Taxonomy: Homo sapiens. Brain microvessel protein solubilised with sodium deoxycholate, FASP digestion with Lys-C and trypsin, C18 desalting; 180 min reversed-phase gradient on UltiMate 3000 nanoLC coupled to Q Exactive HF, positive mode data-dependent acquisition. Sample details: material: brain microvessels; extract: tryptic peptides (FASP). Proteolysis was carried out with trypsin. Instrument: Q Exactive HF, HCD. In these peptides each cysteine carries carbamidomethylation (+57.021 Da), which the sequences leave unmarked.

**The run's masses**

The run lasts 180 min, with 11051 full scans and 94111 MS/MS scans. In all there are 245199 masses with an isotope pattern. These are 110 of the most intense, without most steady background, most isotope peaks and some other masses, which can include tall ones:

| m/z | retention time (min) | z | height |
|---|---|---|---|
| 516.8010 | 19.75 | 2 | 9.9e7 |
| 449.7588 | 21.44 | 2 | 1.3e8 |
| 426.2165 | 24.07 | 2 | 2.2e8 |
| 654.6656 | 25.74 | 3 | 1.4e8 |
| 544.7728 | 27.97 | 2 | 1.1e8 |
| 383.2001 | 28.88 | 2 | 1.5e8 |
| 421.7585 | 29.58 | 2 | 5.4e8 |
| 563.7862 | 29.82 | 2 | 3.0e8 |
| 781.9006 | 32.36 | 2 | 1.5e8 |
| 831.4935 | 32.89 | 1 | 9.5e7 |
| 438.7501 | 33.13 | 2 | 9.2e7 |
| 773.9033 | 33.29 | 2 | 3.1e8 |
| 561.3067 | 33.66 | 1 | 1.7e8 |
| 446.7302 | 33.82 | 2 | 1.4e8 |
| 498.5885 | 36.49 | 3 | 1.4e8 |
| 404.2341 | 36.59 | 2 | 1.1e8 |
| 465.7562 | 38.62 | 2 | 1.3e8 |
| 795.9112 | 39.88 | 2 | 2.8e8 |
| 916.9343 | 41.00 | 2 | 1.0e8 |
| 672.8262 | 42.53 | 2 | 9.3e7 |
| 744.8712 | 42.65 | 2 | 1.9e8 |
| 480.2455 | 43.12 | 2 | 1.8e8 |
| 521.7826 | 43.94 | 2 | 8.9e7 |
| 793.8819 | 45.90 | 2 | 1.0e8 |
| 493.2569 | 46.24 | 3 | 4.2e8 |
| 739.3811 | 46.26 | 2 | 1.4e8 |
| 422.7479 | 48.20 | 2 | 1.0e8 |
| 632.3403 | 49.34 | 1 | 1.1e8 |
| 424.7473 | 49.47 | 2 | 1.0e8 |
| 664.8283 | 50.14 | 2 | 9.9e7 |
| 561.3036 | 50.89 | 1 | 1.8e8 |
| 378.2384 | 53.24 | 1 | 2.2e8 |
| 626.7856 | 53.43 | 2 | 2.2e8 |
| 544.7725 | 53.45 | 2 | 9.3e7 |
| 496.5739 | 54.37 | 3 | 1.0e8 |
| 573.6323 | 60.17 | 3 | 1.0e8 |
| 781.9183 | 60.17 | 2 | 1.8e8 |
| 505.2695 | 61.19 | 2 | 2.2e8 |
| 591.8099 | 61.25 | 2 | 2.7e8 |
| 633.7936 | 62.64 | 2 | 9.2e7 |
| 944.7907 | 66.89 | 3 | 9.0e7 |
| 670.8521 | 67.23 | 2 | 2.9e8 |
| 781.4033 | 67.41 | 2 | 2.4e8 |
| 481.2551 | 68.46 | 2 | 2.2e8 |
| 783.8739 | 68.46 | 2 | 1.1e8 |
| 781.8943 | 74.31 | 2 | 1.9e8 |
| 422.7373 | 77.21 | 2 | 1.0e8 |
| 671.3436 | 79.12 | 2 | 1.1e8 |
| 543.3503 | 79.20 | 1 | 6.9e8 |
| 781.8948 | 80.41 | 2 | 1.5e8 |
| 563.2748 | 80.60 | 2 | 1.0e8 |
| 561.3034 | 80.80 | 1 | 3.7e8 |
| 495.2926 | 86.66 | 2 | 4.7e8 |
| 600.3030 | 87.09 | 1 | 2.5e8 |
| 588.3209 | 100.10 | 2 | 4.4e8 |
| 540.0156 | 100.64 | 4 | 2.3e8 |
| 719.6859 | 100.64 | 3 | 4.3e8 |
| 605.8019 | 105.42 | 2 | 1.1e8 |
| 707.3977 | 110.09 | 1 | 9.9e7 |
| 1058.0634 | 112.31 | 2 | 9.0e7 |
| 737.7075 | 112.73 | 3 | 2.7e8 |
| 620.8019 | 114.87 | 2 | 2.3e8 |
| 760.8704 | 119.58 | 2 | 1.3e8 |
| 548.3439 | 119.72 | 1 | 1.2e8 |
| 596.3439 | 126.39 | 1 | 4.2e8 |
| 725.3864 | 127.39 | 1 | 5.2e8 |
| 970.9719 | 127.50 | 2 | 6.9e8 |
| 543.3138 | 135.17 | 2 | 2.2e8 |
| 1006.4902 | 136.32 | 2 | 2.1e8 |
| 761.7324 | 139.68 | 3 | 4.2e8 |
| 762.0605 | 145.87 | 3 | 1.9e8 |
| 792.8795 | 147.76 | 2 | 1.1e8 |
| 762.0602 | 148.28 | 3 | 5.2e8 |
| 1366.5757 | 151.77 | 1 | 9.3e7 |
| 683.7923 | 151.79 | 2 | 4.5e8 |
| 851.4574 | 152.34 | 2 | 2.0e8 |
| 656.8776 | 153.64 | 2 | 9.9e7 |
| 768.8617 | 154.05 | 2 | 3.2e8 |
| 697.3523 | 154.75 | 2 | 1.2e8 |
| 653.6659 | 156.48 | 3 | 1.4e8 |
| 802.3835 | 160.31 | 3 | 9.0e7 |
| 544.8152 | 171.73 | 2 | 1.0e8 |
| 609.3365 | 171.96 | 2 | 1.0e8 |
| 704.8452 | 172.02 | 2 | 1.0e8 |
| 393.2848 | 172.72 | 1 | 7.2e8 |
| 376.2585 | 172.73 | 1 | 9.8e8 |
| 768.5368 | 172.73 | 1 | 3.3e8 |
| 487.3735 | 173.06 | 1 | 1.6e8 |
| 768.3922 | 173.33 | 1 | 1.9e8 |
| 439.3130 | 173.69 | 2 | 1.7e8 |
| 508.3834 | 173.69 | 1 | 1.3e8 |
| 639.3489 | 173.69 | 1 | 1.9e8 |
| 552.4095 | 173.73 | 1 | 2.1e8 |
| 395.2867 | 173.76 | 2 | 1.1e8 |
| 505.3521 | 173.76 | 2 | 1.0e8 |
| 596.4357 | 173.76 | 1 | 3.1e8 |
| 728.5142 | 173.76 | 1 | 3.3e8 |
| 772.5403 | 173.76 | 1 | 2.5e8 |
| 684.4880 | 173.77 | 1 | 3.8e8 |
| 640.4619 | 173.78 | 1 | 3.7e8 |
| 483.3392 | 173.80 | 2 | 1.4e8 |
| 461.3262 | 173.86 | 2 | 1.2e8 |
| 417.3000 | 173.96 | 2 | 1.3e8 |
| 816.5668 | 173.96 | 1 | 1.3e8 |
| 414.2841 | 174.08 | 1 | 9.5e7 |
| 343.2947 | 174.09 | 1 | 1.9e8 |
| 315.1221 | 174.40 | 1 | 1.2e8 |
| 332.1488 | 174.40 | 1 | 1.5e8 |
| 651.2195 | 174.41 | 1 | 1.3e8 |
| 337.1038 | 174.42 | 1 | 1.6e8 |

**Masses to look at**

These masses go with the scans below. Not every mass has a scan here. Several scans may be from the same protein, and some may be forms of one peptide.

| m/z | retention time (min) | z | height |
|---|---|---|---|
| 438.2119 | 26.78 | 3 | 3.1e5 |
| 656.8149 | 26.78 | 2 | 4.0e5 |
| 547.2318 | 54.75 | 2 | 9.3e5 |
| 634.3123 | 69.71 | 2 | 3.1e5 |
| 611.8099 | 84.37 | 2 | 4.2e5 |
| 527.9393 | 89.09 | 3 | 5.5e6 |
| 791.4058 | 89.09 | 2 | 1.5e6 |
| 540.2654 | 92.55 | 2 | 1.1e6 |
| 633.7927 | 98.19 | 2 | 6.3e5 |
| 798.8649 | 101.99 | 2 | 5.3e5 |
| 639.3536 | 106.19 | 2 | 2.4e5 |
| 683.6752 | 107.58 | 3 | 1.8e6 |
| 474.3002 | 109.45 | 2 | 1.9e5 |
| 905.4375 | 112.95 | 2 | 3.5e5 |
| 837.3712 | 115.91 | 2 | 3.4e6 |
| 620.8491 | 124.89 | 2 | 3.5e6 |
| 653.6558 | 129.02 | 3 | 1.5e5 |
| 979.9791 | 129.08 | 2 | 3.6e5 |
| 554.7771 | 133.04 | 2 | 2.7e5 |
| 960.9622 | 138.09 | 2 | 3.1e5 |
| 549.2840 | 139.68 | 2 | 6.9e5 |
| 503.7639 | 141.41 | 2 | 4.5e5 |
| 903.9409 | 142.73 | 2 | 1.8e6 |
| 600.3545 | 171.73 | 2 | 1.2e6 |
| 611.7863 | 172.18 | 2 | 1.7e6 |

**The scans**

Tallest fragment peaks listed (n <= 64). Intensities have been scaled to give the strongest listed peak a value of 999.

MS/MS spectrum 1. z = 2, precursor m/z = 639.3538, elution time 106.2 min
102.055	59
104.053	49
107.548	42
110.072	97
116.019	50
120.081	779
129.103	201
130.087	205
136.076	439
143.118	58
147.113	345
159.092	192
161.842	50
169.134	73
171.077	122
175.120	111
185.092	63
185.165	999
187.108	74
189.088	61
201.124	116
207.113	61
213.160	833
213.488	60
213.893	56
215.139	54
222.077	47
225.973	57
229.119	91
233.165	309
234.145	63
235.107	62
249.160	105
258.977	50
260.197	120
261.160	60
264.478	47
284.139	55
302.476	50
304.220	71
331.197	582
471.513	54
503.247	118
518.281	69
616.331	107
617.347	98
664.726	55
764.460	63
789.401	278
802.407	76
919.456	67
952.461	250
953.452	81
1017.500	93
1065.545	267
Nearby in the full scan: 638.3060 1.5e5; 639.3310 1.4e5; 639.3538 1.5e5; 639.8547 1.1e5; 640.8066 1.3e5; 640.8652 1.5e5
Call: LVLYGDVEELK
Conf.: 99%
Close rivals: none
Fragment annotation:
y1: 147.11
y2: 260.20
y4: 518.28
y5: 617.35
y7: 789.40
y8: 952.46
y9: 1065.55
b2: 213.16
y1-H2O: 129.10
y1-NH3: 130.09
a2: 185.17
int VE-CO: 201.12
int VE: 229.12
E immonium: 102.06
Y immonium: 136.08

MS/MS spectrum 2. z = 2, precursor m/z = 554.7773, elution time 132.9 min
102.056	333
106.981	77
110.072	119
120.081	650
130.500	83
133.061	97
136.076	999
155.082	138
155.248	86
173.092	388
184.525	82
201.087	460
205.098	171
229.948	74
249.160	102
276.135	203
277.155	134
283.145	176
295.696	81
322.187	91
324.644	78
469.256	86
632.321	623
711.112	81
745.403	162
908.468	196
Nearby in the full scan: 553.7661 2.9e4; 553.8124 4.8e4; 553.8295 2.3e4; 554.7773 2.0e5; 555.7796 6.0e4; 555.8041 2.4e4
Call: AEYLYFFR
Conf.: 99%
Close rivals: none
Fragment annotation:
y2: 322.19
y3: 469.26
y4: 632.32
y5: 745.40
y6: 908.47
b2: 201.09
a2: 173.09
int YL-CO: 249.16
int YL: 277.16
E immonium: 102.06
F immonium: 120.08
Y immonium: 136.08

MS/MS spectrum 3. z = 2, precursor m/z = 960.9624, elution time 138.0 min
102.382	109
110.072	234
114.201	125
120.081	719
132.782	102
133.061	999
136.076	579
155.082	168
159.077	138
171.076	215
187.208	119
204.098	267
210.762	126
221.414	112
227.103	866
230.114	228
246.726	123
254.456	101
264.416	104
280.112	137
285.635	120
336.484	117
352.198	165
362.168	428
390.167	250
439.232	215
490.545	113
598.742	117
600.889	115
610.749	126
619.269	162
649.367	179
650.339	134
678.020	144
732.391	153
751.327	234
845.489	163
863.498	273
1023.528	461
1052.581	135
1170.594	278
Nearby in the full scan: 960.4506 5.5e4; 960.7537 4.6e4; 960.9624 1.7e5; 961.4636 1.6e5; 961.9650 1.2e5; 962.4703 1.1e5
Call: ITHSPLTICFPEYTGAN
Conf.: 99%
Close rivals: none
Fragment annotation:
y1: 133.06
y2: 204.10
y4: 362.17
y7: 751.33
b3: 352.20
b4: 439.23
b6: 649.37
b8: 863.50
b9: 1023.53
b10: 1170.59
b8-H2O: 845.49
int TG: 159.08
int PE: 227.10
int TGA: 230.11
int PEY: 390.17
int PEYTGA: 619.27
H immonium: 110.07
F immonium: 120.08
Y immonium: 136.08

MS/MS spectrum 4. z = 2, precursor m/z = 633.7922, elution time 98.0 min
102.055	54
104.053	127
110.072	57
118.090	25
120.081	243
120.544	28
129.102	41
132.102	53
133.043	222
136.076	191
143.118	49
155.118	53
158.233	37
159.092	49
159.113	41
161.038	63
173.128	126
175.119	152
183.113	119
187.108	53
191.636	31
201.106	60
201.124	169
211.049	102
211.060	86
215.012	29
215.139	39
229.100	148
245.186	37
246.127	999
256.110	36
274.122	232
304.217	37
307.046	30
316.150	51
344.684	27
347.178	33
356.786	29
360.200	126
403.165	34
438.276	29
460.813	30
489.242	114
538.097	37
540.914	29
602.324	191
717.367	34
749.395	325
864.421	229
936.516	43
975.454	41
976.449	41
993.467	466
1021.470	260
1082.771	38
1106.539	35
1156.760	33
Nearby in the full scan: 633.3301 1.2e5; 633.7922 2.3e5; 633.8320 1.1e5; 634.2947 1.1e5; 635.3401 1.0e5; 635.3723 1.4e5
Call: CLEDFIENAR
Conf.: 99%
Close rivals: none
Fragment annotation:
y1: 175.12
y3: 360.20
y4: 489.24
y5: 602.32
y6: 749.40
y7: 864.42
y8: 993.47
y9: 1106.54
b2: 274.12
b3: 403.17
y8-H2O: 975.45
y8-NH3: 976.45
b2-H2O: 256.11
a1: 133.04
a2: 246.13
E immonium: 102.06
F immonium: 120.08

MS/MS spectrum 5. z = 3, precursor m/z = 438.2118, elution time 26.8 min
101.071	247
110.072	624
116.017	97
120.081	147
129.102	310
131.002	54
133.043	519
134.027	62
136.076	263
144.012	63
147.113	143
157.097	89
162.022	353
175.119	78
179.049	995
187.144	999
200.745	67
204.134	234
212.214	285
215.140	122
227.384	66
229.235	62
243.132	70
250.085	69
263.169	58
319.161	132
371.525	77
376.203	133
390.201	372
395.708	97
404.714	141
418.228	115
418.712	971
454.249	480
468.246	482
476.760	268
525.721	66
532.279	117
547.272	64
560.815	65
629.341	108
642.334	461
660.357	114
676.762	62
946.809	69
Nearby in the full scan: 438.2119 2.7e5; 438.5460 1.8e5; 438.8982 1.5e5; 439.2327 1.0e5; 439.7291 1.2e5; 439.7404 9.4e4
Call: RLWADHGVQAC
Conf.: 99%
Close rivals: none
Fragment annotation:
y1: 179.05
y2: 250.09
b5: 642.33
b6^2: 390.20
b7^2: 418.71
b8^2: 468.25
b9^2: 532.28
Q immonium: 101.07
H immonium: 110.07
C(cam) immonium: 133.04

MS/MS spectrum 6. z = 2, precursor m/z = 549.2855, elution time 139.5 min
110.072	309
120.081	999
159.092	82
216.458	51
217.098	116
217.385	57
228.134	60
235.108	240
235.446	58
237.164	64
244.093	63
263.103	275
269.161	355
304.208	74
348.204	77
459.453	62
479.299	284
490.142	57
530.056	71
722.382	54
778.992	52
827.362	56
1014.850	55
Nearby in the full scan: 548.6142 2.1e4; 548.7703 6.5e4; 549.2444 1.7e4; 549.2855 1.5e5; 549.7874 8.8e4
Call: FDLNEPLHL
Conf.: 99%
Close rivals: none
Fragment annotation:
y2: 269.16
y4: 479.30
y6: 722.38
b2: 263.10
a2: 235.11
int LN: 228.13
int NE: 244.09
int PLH: 348.20
H immonium: 110.07
F immonium: 120.08

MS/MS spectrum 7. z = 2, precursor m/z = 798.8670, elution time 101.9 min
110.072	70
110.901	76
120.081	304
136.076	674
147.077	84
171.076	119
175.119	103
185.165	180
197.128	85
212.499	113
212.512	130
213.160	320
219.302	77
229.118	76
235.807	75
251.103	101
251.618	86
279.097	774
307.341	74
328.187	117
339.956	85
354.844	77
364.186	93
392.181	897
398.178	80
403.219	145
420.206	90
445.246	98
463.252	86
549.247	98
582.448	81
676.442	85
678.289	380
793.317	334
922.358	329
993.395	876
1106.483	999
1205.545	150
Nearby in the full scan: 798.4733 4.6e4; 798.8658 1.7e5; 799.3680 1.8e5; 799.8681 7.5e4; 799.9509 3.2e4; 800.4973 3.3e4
Call: YDLVLAEDEEMNR
Conf.: 99%
Close rivals: none
Fragment annotation:
y1: 175.12
y3: 420.21
y4: 549.25
y5: 678.29
y6: 793.32
y7: 922.36
y8: 993.40
y9: 1106.48
y10: 1205.55
b2: 279.10
b3: 392.18
a2: 251.10
a3: 364.19
int LV-CO: 185.17
int LV: 213.16
int DL: 229.12
int DLV: 328.19
Y immonium: 136.08

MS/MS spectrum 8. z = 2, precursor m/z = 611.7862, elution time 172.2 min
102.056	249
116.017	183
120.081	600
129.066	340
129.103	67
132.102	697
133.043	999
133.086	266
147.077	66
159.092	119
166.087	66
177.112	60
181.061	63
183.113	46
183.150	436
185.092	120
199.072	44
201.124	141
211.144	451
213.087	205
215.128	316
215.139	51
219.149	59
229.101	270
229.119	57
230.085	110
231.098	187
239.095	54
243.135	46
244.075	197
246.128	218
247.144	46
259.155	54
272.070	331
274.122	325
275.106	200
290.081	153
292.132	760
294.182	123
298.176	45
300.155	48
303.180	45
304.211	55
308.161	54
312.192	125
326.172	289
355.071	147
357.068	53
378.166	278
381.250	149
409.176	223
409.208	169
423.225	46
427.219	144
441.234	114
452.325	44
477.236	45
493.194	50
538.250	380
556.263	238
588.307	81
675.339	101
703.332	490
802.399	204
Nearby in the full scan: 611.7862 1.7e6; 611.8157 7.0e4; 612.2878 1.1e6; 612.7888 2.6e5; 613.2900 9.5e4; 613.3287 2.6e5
Call: DPITEFVECL
Conf.: 99%
Close rivals: none
Fragment annotation:
y1: 132.10
y2: 292.13
b2: 213.09
b3: 326.17
b4: 427.22
b5: 556.26
b6: 703.33
b7: 802.40
y2-H2O: 274.12
b3-H2O: 308.16
b4-H2O: 409.21
b5-H2O: 538.25
a2: 185.09
a3: 298.18
a6: 675.34
int PIT-H2O: 294.18
int PIT: 312.19
int TEF: 378.17
int PITE: 441.23
int TEFV: 477.24
int PITEF: 588.31
E immonium: 102.06
F immonium: 120.08
C(cam) immonium: 133.04

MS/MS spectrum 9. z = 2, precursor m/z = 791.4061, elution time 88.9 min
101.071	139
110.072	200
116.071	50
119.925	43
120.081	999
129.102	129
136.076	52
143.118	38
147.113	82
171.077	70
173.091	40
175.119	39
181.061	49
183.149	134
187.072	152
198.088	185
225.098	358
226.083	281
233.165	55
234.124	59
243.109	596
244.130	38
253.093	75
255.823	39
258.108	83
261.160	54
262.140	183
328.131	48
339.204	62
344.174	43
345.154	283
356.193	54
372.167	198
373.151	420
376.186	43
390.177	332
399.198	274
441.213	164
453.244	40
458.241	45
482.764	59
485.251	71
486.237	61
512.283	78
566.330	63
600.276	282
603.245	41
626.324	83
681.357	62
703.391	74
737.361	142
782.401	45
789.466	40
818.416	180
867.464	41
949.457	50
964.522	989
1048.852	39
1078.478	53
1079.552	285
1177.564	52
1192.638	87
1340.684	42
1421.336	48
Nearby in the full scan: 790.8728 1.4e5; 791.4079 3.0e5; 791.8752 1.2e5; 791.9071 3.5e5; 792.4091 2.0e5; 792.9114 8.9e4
Call: QNFIDPLQNLHDK
Conf.: 99%
Close rivals: none
Fragment annotation:
y1: 147.11
y2: 262.14
y3: 399.20
y4: 512.28
y5: 626.32
y7: 867.46
y8: 964.52
y8^2: 482.76
y9: 1079.55
y10: 1192.64
b2: 243.11
b3: 390.18
y1-H2O: 129.10
y2-H2O: 244.13
y6-NH3: 737.36
b2-H2O: 225.10
b2-NH3: 226.08
b3-H2O: 372.17
b3-NH3: 373.15
b4-H2O: 485.25
b4-NH3: 486.24
b5-H2O: 600.28
a1: 101.07
parent-H2O^2: 782.40
int FI-CO: 233.17
int HD: 253.09
int FI: 261.16
int PLQ: 339.20
int LQN: 356.19
int FID: 376.19
int PLQN: 453.24
int PLQNL: 566.33
int PLQNLH: 703.39
H immonium: 110.07
F immonium: 120.08

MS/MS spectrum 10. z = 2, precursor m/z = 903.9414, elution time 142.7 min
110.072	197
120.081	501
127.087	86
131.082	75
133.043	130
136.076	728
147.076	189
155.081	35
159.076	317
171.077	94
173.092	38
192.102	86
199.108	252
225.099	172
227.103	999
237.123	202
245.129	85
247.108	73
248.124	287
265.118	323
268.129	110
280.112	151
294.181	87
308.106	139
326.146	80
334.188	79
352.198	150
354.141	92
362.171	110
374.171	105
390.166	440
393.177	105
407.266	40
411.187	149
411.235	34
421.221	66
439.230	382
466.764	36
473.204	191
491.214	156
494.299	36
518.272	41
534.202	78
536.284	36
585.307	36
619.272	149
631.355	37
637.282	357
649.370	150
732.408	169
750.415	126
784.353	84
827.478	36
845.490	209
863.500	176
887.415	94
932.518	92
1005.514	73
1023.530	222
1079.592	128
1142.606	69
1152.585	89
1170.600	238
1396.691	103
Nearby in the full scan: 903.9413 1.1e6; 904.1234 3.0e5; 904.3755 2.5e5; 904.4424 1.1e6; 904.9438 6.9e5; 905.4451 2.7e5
Relative to scan 3, this peptide measures about 114.04 Da lighter. Recurring here: scan 3's b3, b4, b6, b8, b9 and b10. Shifted by that mass: scan 3's y4 to 248.12 (y3 here), y7 to 637.28 (y6 here).
Call: ITHSPLTICFPEYTGA
Conf.: 99%
Close rivals: none
Fragment annotation:
y2: 147.08
y3: 248.12
y4: 411.19
y6: 637.28
y7: 784.35
b3: 352.20
b4: 439.23
b5: 536.28
b6: 649.37
b7: 750.42
b8: 863.50
b9: 1023.53
b10: 1170.60
b12: 1396.69
y4-H2O: 393.18
y6-H2O: 619.27
b3-H2O: 334.19
b4-H2O: 421.22
b5-H2O: 518.27
b6-H2O: 631.36
b7-H2O: 732.41
b8-H2O: 845.49
b9-H2O: 1005.51
b10-H2O: 1152.59
a4: 411.24
a10: 1142.61
int TG-CO: 131.08
int TG: 159.08
int PE-CO: 199.11
int HS: 225.10
int PE: 227.10
int YT-CO: 237.12
int FP: 245.13
int YT-H2O: 247.11
int YT: 265.12
int CF-CO: 280.11
int CF: 308.11
int THS: 326.15
int FPE: 374.17
int PEY: 390.17
int PEYT: 491.21
int CFPE: 534.20
int PLTIC: 585.31
H immonium: 110.07
F immonium: 120.08
C(cam) immonium: 133.04
Y immonium: 136.08

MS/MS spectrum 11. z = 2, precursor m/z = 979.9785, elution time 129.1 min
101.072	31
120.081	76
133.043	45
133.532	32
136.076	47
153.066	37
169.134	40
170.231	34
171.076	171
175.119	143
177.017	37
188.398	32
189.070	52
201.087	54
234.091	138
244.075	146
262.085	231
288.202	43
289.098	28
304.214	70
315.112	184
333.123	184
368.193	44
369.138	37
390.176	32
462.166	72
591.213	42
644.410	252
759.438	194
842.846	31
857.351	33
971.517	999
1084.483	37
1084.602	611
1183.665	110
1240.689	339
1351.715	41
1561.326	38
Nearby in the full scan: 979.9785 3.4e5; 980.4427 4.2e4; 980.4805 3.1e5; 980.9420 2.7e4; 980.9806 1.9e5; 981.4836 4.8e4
Call: CTAEEQGVLPDDLSGVIR
Conf.: 99%
Close rivals: none
Fragment annotation:
y1: 175.12
y2: 288.20
y6: 644.41
y7: 759.44
y9: 971.52
y10: 1084.60
y11: 1183.67
y12: 1240.69
b2: 262.09
b3: 333.12
b4: 462.17
b5: 591.21
y13-NH3: 1351.72
b2-H2O: 244.08
b3-H2O: 315.11
b8-H2O: 857.35
a1: 133.04
a2: 234.09
int AE: 201.09
Q immonium: 101.07

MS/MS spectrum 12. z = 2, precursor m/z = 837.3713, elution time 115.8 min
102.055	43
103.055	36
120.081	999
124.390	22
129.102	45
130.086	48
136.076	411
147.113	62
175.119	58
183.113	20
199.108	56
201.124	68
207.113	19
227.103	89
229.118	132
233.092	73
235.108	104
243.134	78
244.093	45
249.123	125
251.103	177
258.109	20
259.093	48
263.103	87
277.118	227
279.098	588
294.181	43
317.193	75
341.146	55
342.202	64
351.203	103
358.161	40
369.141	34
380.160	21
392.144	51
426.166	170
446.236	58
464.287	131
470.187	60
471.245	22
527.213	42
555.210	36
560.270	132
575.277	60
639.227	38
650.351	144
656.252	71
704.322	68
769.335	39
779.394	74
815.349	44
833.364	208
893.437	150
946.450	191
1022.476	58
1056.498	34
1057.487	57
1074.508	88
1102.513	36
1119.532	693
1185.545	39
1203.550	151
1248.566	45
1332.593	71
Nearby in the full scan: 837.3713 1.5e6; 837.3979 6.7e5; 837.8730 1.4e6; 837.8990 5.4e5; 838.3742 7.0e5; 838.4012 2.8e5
Call: YDFEPENEGELGFK
Conf.: 99%
Close rivals: none
Fragment annotation:
y1: 147.11
y2: 294.18
y3: 351.20
y4: 464.29
y6: 650.35
y7: 779.39
y8: 893.44
y9: 1022.48
y10: 1119.53
y10^2: 560.27
y11: 1248.57
b2: 279.10
b3: 426.17
b4: 555.21
y1-H2O: 129.10
y1-NH3: 130.09
y10-NH3: 1102.51
a2: 251.10
a4: 527.21
int EP-CO: 199.11
int EP: 227.10
int DF-CO: 235.11
int EL: 243.13
int EN: 244.09
int FE-CO: 249.12
int DF: 263.10
int FE: 277.12
int PEN: 341.15
int DFE: 392.14
int EPEN: 470.19
int PENEGE: 656.25
E immonium: 102.06
F immonium: 120.08
Y immonium: 136.08

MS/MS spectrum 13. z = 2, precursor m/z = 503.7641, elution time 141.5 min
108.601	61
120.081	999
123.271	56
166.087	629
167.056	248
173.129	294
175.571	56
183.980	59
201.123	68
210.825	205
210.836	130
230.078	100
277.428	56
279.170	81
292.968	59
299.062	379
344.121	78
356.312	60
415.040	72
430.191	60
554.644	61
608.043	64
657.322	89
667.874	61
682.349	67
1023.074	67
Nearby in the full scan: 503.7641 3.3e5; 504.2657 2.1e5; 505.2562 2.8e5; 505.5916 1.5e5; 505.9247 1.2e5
Call: SINDNIAIF
Conf.: 99%
Close rivals: none
Fragment annotation:
y1: 166.09
y2: 279.17
b2: 201.12
b4: 430.19
b6: 657.32
a2: 173.13
int ND: 230.08
int NDN: 344.12
F immonium: 120.08

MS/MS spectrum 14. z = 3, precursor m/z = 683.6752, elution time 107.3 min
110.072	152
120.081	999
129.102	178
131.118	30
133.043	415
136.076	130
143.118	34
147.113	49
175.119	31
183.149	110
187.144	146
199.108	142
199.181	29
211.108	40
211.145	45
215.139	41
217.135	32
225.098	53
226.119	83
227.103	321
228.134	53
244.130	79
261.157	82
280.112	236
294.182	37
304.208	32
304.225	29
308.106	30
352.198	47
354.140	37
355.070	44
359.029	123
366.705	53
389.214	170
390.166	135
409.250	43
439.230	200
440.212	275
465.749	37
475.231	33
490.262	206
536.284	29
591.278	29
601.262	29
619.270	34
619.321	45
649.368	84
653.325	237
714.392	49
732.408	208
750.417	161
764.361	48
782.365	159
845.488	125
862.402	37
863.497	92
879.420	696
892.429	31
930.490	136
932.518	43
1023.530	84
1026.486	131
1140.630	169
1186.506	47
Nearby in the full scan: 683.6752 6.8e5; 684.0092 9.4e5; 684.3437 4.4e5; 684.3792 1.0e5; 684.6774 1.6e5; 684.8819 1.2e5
Compared with scan 3, this peptide measures about 128.09 Da heavier. Recurring here: scan 3's b3, b4, b6, b8 and b9. Moved by the same mass: that scan's y1 to 261.16 (y2 here), y4 to 490.26 (y5 here), y7 to 879.42 (y8 here).
Call: ITHSPLTICFPEYTGANK
Conf.: 99%
Close rivals: none
Fragment annotation:
y1: 147.11
y2: 261.16
y4: 389.21
y5: 490.26
y6: 653.33
y7: 782.37
y8: 879.42
y8^2: 440.21
y9: 1026.49
b2: 215.14
b3: 352.20
b4: 439.23
b5: 536.28
b6: 649.37
b7: 750.42
b8: 863.50
b9: 1023.53
y1-H2O: 129.10
y2-NH3: 244.13
y7-H2O: 764.36
y8-NH3: 862.40
b7-H2O: 732.41
b7-H2O^2: 366.71
b8-H2O: 845.49
a2: 187.14
int PL-CO: 183.15
int PE-CO: 199.11
int PL: 211.15
int HS: 225.10
int PE: 227.10
int CF-CO: 280.11
int CF: 308.11
int PEY: 390.17
int PEYTGA: 619.27
H immonium: 110.07
F immonium: 120.08
C(cam) immonium: 133.04
Y immonium: 136.08

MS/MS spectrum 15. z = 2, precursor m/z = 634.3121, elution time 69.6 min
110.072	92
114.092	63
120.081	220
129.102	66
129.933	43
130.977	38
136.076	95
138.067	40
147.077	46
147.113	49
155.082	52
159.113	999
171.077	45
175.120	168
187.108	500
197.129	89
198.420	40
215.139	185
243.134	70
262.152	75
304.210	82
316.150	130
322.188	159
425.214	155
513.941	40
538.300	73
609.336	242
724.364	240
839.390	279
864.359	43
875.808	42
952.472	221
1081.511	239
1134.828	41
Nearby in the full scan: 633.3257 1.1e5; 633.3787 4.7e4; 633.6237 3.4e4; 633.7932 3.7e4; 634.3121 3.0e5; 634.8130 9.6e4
Call: SVEIDDALYSR
Conf.: 99%
Close rivals: none
Fragment annotation:
y1: 175.12
y2: 262.15
y3: 425.21
y4: 538.30
y5: 609.34
y6: 724.36
y7: 839.39
y8: 952.47
y9: 1081.51
b2: 187.11
b3: 316.15
a2: 159.11
int EI-CO: 215.14
int EI: 243.13
Y immonium: 136.08

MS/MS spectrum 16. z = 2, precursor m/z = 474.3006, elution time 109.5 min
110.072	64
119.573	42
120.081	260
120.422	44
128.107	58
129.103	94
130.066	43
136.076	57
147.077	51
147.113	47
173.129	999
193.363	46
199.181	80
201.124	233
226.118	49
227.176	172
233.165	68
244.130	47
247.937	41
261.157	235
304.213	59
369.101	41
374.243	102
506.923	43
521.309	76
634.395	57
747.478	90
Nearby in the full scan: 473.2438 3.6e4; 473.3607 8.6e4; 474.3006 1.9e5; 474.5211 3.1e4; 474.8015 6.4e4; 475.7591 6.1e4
Call: SIILFLNK
Conf.: 75%
Close rivals: SLILFLNK, 25%
The I/L forms fit the peaks equally well.
Fragment annotation, assuming the first:
y1: 147.11
y2: 261.16
y3: 374.24
y4: 521.31
y5: 634.40
y6: 747.48
b2: 201.12
y1-H2O: 129.10
y2-NH3: 244.13
a2: 173.13
int II-CO: 199.18
int II: 227.18
F immonium: 120.08

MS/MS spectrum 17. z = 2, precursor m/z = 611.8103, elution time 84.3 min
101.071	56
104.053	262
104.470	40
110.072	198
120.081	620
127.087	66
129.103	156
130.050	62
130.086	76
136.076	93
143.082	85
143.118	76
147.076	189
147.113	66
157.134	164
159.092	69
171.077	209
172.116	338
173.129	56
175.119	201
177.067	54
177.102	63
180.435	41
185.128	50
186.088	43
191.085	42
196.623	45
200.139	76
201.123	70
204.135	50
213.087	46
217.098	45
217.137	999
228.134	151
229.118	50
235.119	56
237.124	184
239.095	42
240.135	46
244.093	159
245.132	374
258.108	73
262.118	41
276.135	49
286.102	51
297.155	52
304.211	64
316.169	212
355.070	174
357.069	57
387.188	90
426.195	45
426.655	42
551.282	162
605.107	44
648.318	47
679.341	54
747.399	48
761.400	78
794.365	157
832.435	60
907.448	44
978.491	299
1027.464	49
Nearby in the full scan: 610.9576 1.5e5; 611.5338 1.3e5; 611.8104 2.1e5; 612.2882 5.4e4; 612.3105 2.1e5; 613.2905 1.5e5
Call: MLALDQFQEK
Conf.: 99%
Close rivals: none
Fragment annotation:
y1: 147.11
y4: 551.28
y5: 679.34
y6: 794.37
y7: 907.45
y8: 978.49
b2: 245.13
b3: 316.17
y1-H2O: 129.10
y1-NH3: 130.09
y3-NH3: 387.19
a2: 217.14
int LA-CO: 157.13
int LA: 185.13
int LD-CO: 201.12
int LD: 229.12
int DQ: 244.09
int QE: 258.11
int QF: 276.14
Q immonium: 101.07
M immonium: 104.05
F immonium: 120.08

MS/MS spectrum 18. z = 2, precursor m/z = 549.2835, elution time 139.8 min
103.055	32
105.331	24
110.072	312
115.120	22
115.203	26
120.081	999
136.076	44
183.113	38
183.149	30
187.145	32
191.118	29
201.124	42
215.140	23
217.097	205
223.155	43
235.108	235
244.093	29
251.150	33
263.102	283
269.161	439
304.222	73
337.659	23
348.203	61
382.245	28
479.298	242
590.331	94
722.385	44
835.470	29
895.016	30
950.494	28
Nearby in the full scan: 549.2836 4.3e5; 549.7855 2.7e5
The same precursor as scan 6 and at about the same time. Recurring here: that scan's b2, y2, y4 and y6.
Call: FDLNEPLHL
Conf.: 99%
Close rivals: none
Fragment annotation:
y2: 269.16
y3: 382.25
y4: 479.30
y6: 722.39
y7: 835.47
y8: 950.49
b2: 263.10
y2-H2O: 251.15
y5-H2O: 590.33
a2: 235.11
int NE: 244.09
int PLH: 348.20
H immonium: 110.07
F immonium: 120.08

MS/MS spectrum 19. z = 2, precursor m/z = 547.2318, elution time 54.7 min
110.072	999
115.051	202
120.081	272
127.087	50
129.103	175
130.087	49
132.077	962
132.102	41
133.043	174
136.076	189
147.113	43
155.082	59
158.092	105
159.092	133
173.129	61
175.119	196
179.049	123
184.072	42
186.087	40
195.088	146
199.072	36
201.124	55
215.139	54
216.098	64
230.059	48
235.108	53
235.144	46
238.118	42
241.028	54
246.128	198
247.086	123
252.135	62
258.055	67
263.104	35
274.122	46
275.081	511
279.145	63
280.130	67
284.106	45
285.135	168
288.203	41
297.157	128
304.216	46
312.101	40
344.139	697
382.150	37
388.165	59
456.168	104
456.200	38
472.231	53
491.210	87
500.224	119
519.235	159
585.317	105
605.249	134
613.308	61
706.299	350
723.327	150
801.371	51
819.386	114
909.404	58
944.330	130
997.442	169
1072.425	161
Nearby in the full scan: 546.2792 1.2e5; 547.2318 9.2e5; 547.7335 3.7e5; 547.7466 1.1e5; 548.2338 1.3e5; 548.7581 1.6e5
Call: NCLTNFHGM
Conf.: 99%
Close rivals: none
Fragment annotation:
y3: 344.14
y4: 491.21
y5: 605.25
y6: 706.30
y7: 819.39
b2: 275.08
b3: 388.17
y7-H2O: 801.37
b2-NH3: 258.06
a2: 247.09
int NFHG: 456.20
int TNFH: 500.22
H immonium: 110.07
F immonium: 120.08
C(cam) immonium: 133.04

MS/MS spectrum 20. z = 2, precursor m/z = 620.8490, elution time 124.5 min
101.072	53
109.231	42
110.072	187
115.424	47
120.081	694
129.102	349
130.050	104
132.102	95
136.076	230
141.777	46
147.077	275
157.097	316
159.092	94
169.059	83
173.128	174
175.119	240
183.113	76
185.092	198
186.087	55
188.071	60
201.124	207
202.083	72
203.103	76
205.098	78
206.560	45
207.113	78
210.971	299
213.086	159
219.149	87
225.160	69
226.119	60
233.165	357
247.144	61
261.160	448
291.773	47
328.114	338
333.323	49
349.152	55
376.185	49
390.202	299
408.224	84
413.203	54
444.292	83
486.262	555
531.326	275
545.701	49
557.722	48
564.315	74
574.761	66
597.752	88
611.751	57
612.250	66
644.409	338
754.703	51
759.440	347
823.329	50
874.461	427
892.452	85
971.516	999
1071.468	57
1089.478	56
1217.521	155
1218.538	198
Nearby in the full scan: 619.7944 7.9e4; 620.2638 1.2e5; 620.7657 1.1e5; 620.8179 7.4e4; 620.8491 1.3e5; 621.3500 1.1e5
Against scan 11, this peptide measures about 718.26 Da lighter. Recurring here: scan 11's y1, y6, y7 and y9.
Call: GVLPDDLSGVIR
Conf.: 99%
Close rivals: none
Fragment annotation:
y1: 175.12
y4: 444.29
y5: 531.33
y6: 644.41
y7: 759.44
y8: 874.46
y9: 971.52
y9^2: 486.26
b2: 157.10
a2: 129.10
int PDD: 328.11

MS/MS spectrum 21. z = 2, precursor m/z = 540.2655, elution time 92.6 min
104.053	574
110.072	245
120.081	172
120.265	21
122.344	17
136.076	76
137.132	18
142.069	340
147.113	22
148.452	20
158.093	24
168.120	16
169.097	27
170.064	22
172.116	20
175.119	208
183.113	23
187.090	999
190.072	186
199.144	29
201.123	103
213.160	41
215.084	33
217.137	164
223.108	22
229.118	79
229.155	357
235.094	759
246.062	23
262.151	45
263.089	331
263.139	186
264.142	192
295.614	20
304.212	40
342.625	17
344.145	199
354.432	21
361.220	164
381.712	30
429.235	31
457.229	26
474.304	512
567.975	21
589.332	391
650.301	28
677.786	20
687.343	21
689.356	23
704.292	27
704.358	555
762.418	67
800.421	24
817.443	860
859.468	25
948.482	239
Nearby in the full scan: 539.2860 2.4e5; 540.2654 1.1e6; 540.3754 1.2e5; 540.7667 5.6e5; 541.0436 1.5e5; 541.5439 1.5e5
Call: MMLDDIVSR
Conf.: 99%
Close rivals: none
Fragment annotation:
y1: 175.12
y2: 262.15
y3: 361.22
y4: 474.30
y5: 589.33
y6: 704.36
y7: 817.44
y8: 948.48
b2: 263.09
y1-NH3: 158.09
y7-NH3: 800.42
a2: 235.09
int LD-CO: 201.12
int IV: 213.16
int LD: 229.12
int LDD: 344.15
int LDDI: 457.23
M immonium: 104.05

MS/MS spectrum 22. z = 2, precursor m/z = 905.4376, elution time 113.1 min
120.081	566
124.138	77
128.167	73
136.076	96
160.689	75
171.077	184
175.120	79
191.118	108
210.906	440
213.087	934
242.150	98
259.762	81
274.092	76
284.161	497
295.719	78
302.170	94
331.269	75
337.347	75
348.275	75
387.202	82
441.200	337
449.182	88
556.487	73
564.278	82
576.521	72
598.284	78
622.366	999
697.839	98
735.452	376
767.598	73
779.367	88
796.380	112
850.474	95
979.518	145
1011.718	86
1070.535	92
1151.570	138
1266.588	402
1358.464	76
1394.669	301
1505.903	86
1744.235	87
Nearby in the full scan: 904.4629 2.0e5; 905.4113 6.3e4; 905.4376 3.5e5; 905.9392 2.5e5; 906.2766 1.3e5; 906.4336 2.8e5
Call: FAPDIDGDEDLPGPPVR
Conf.: 99%
Close rivals: none
Fragment annotation:
y1: 175.12
y6: 622.37
y7: 735.45
y8: 850.47
y9: 979.52
y11: 1151.57
y12: 1266.59
y15^2: 796.38
a2: 191.12
int PDID: 441.20
F immonium: 120.08

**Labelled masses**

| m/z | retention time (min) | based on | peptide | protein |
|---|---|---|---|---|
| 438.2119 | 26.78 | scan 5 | RLWADHGVQAC | GNAI2 |
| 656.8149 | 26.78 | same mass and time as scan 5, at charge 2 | RLWADHGVQAC | GNAI2 |
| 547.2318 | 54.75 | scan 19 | NCLTNFHGM | RPS3A |
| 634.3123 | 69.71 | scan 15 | SVEIDDALYSR | UBA6 |
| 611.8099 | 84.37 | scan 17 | MLALDQFQEK | UBA6 |
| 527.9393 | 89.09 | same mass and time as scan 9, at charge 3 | QNFIDPLQNLHDK | SH3GL2 |
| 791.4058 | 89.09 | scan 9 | QNFIDPLQNLHDK | SH3GL2 |
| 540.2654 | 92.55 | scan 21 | MMLDDIVSR | KHSRP |
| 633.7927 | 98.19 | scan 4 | CLEDFIENAR | EIF3E |
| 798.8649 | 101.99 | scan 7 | YDLVLAEDEEMNR | GNAI2 (or a close relative) |
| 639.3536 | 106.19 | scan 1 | LVLYGDVEELK | CKAP4 |
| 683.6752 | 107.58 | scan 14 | ITHSPLTICFPEYTGANK | GNAI2 |
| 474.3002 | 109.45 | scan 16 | SIILFLNK (I or L uncertain) | GNAI2 (or a close relative) |
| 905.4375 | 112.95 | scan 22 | FAPDIDGDEDLPGPPVR | UBA6 |
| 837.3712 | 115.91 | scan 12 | YDFEPENEGELGFK | SH3GL2 |
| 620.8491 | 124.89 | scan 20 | GVLPDDLSGVIR | GNAI2 |
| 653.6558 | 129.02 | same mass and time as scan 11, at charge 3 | CTAEEQGVLPDDLSGVIR | GNAI2 |
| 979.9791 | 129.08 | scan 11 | CTAEEQGVLPDDLSGVIR | GNAI2 |
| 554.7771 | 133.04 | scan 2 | AEYLYFFR | EIF3E |
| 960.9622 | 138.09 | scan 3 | ITHSPLTICFPEYTGAN | GNAI2 |
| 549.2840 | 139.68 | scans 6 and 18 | FDLNEPLHL | UBA6 |
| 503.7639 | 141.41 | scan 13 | SINDNIAIF | CKAP4 |
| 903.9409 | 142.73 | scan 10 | ITHSPLTICFPEYTGA | GNAI2 |
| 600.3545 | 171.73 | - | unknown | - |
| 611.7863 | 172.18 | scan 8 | DPITEFVECL | EIF3E |

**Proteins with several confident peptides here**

- Scans 1 and 13: 2 peptides of Cytoskeleton-associated protein 4 (CKAP4, Q07065). These scans cover residues 247-255 and 480-490 of its 602 residues.
- Scans 2, 4 and 8: 3 peptides of Eukaryotic translation initiation factor 3 subunit E (EIF3E, P60228). These scans cover residues 148-155, 290-299 and 328-337 of its 445 residues.
- Scans 3, 5, 7, 10, 11, 14, 16 and 20: 8 peptides of Guanine nucleotide-binding protein G(i) subunit alpha-2 (GNAI2, P04899). These scans cover residues 112-140, 231-243, 264-271 and 279-296 of its 355 residues. 2 of the peptides could also come from a close relative.
- Scans 6, 15, 17, 18 and 22: 4 peptides of Ubiquitin-like modifier-activating enzyme 6 (UBA6, A0AVT1). These scans cover residues 36-46, 329-338, 747-755 and 1028-1044 of its 1052 residues.
- Scans 9 and 12: 2 peptides of Endophilin-A1 (SH3GL2, Q99962). These scans cover residues 137-149 and 299-312 of its 352 residues.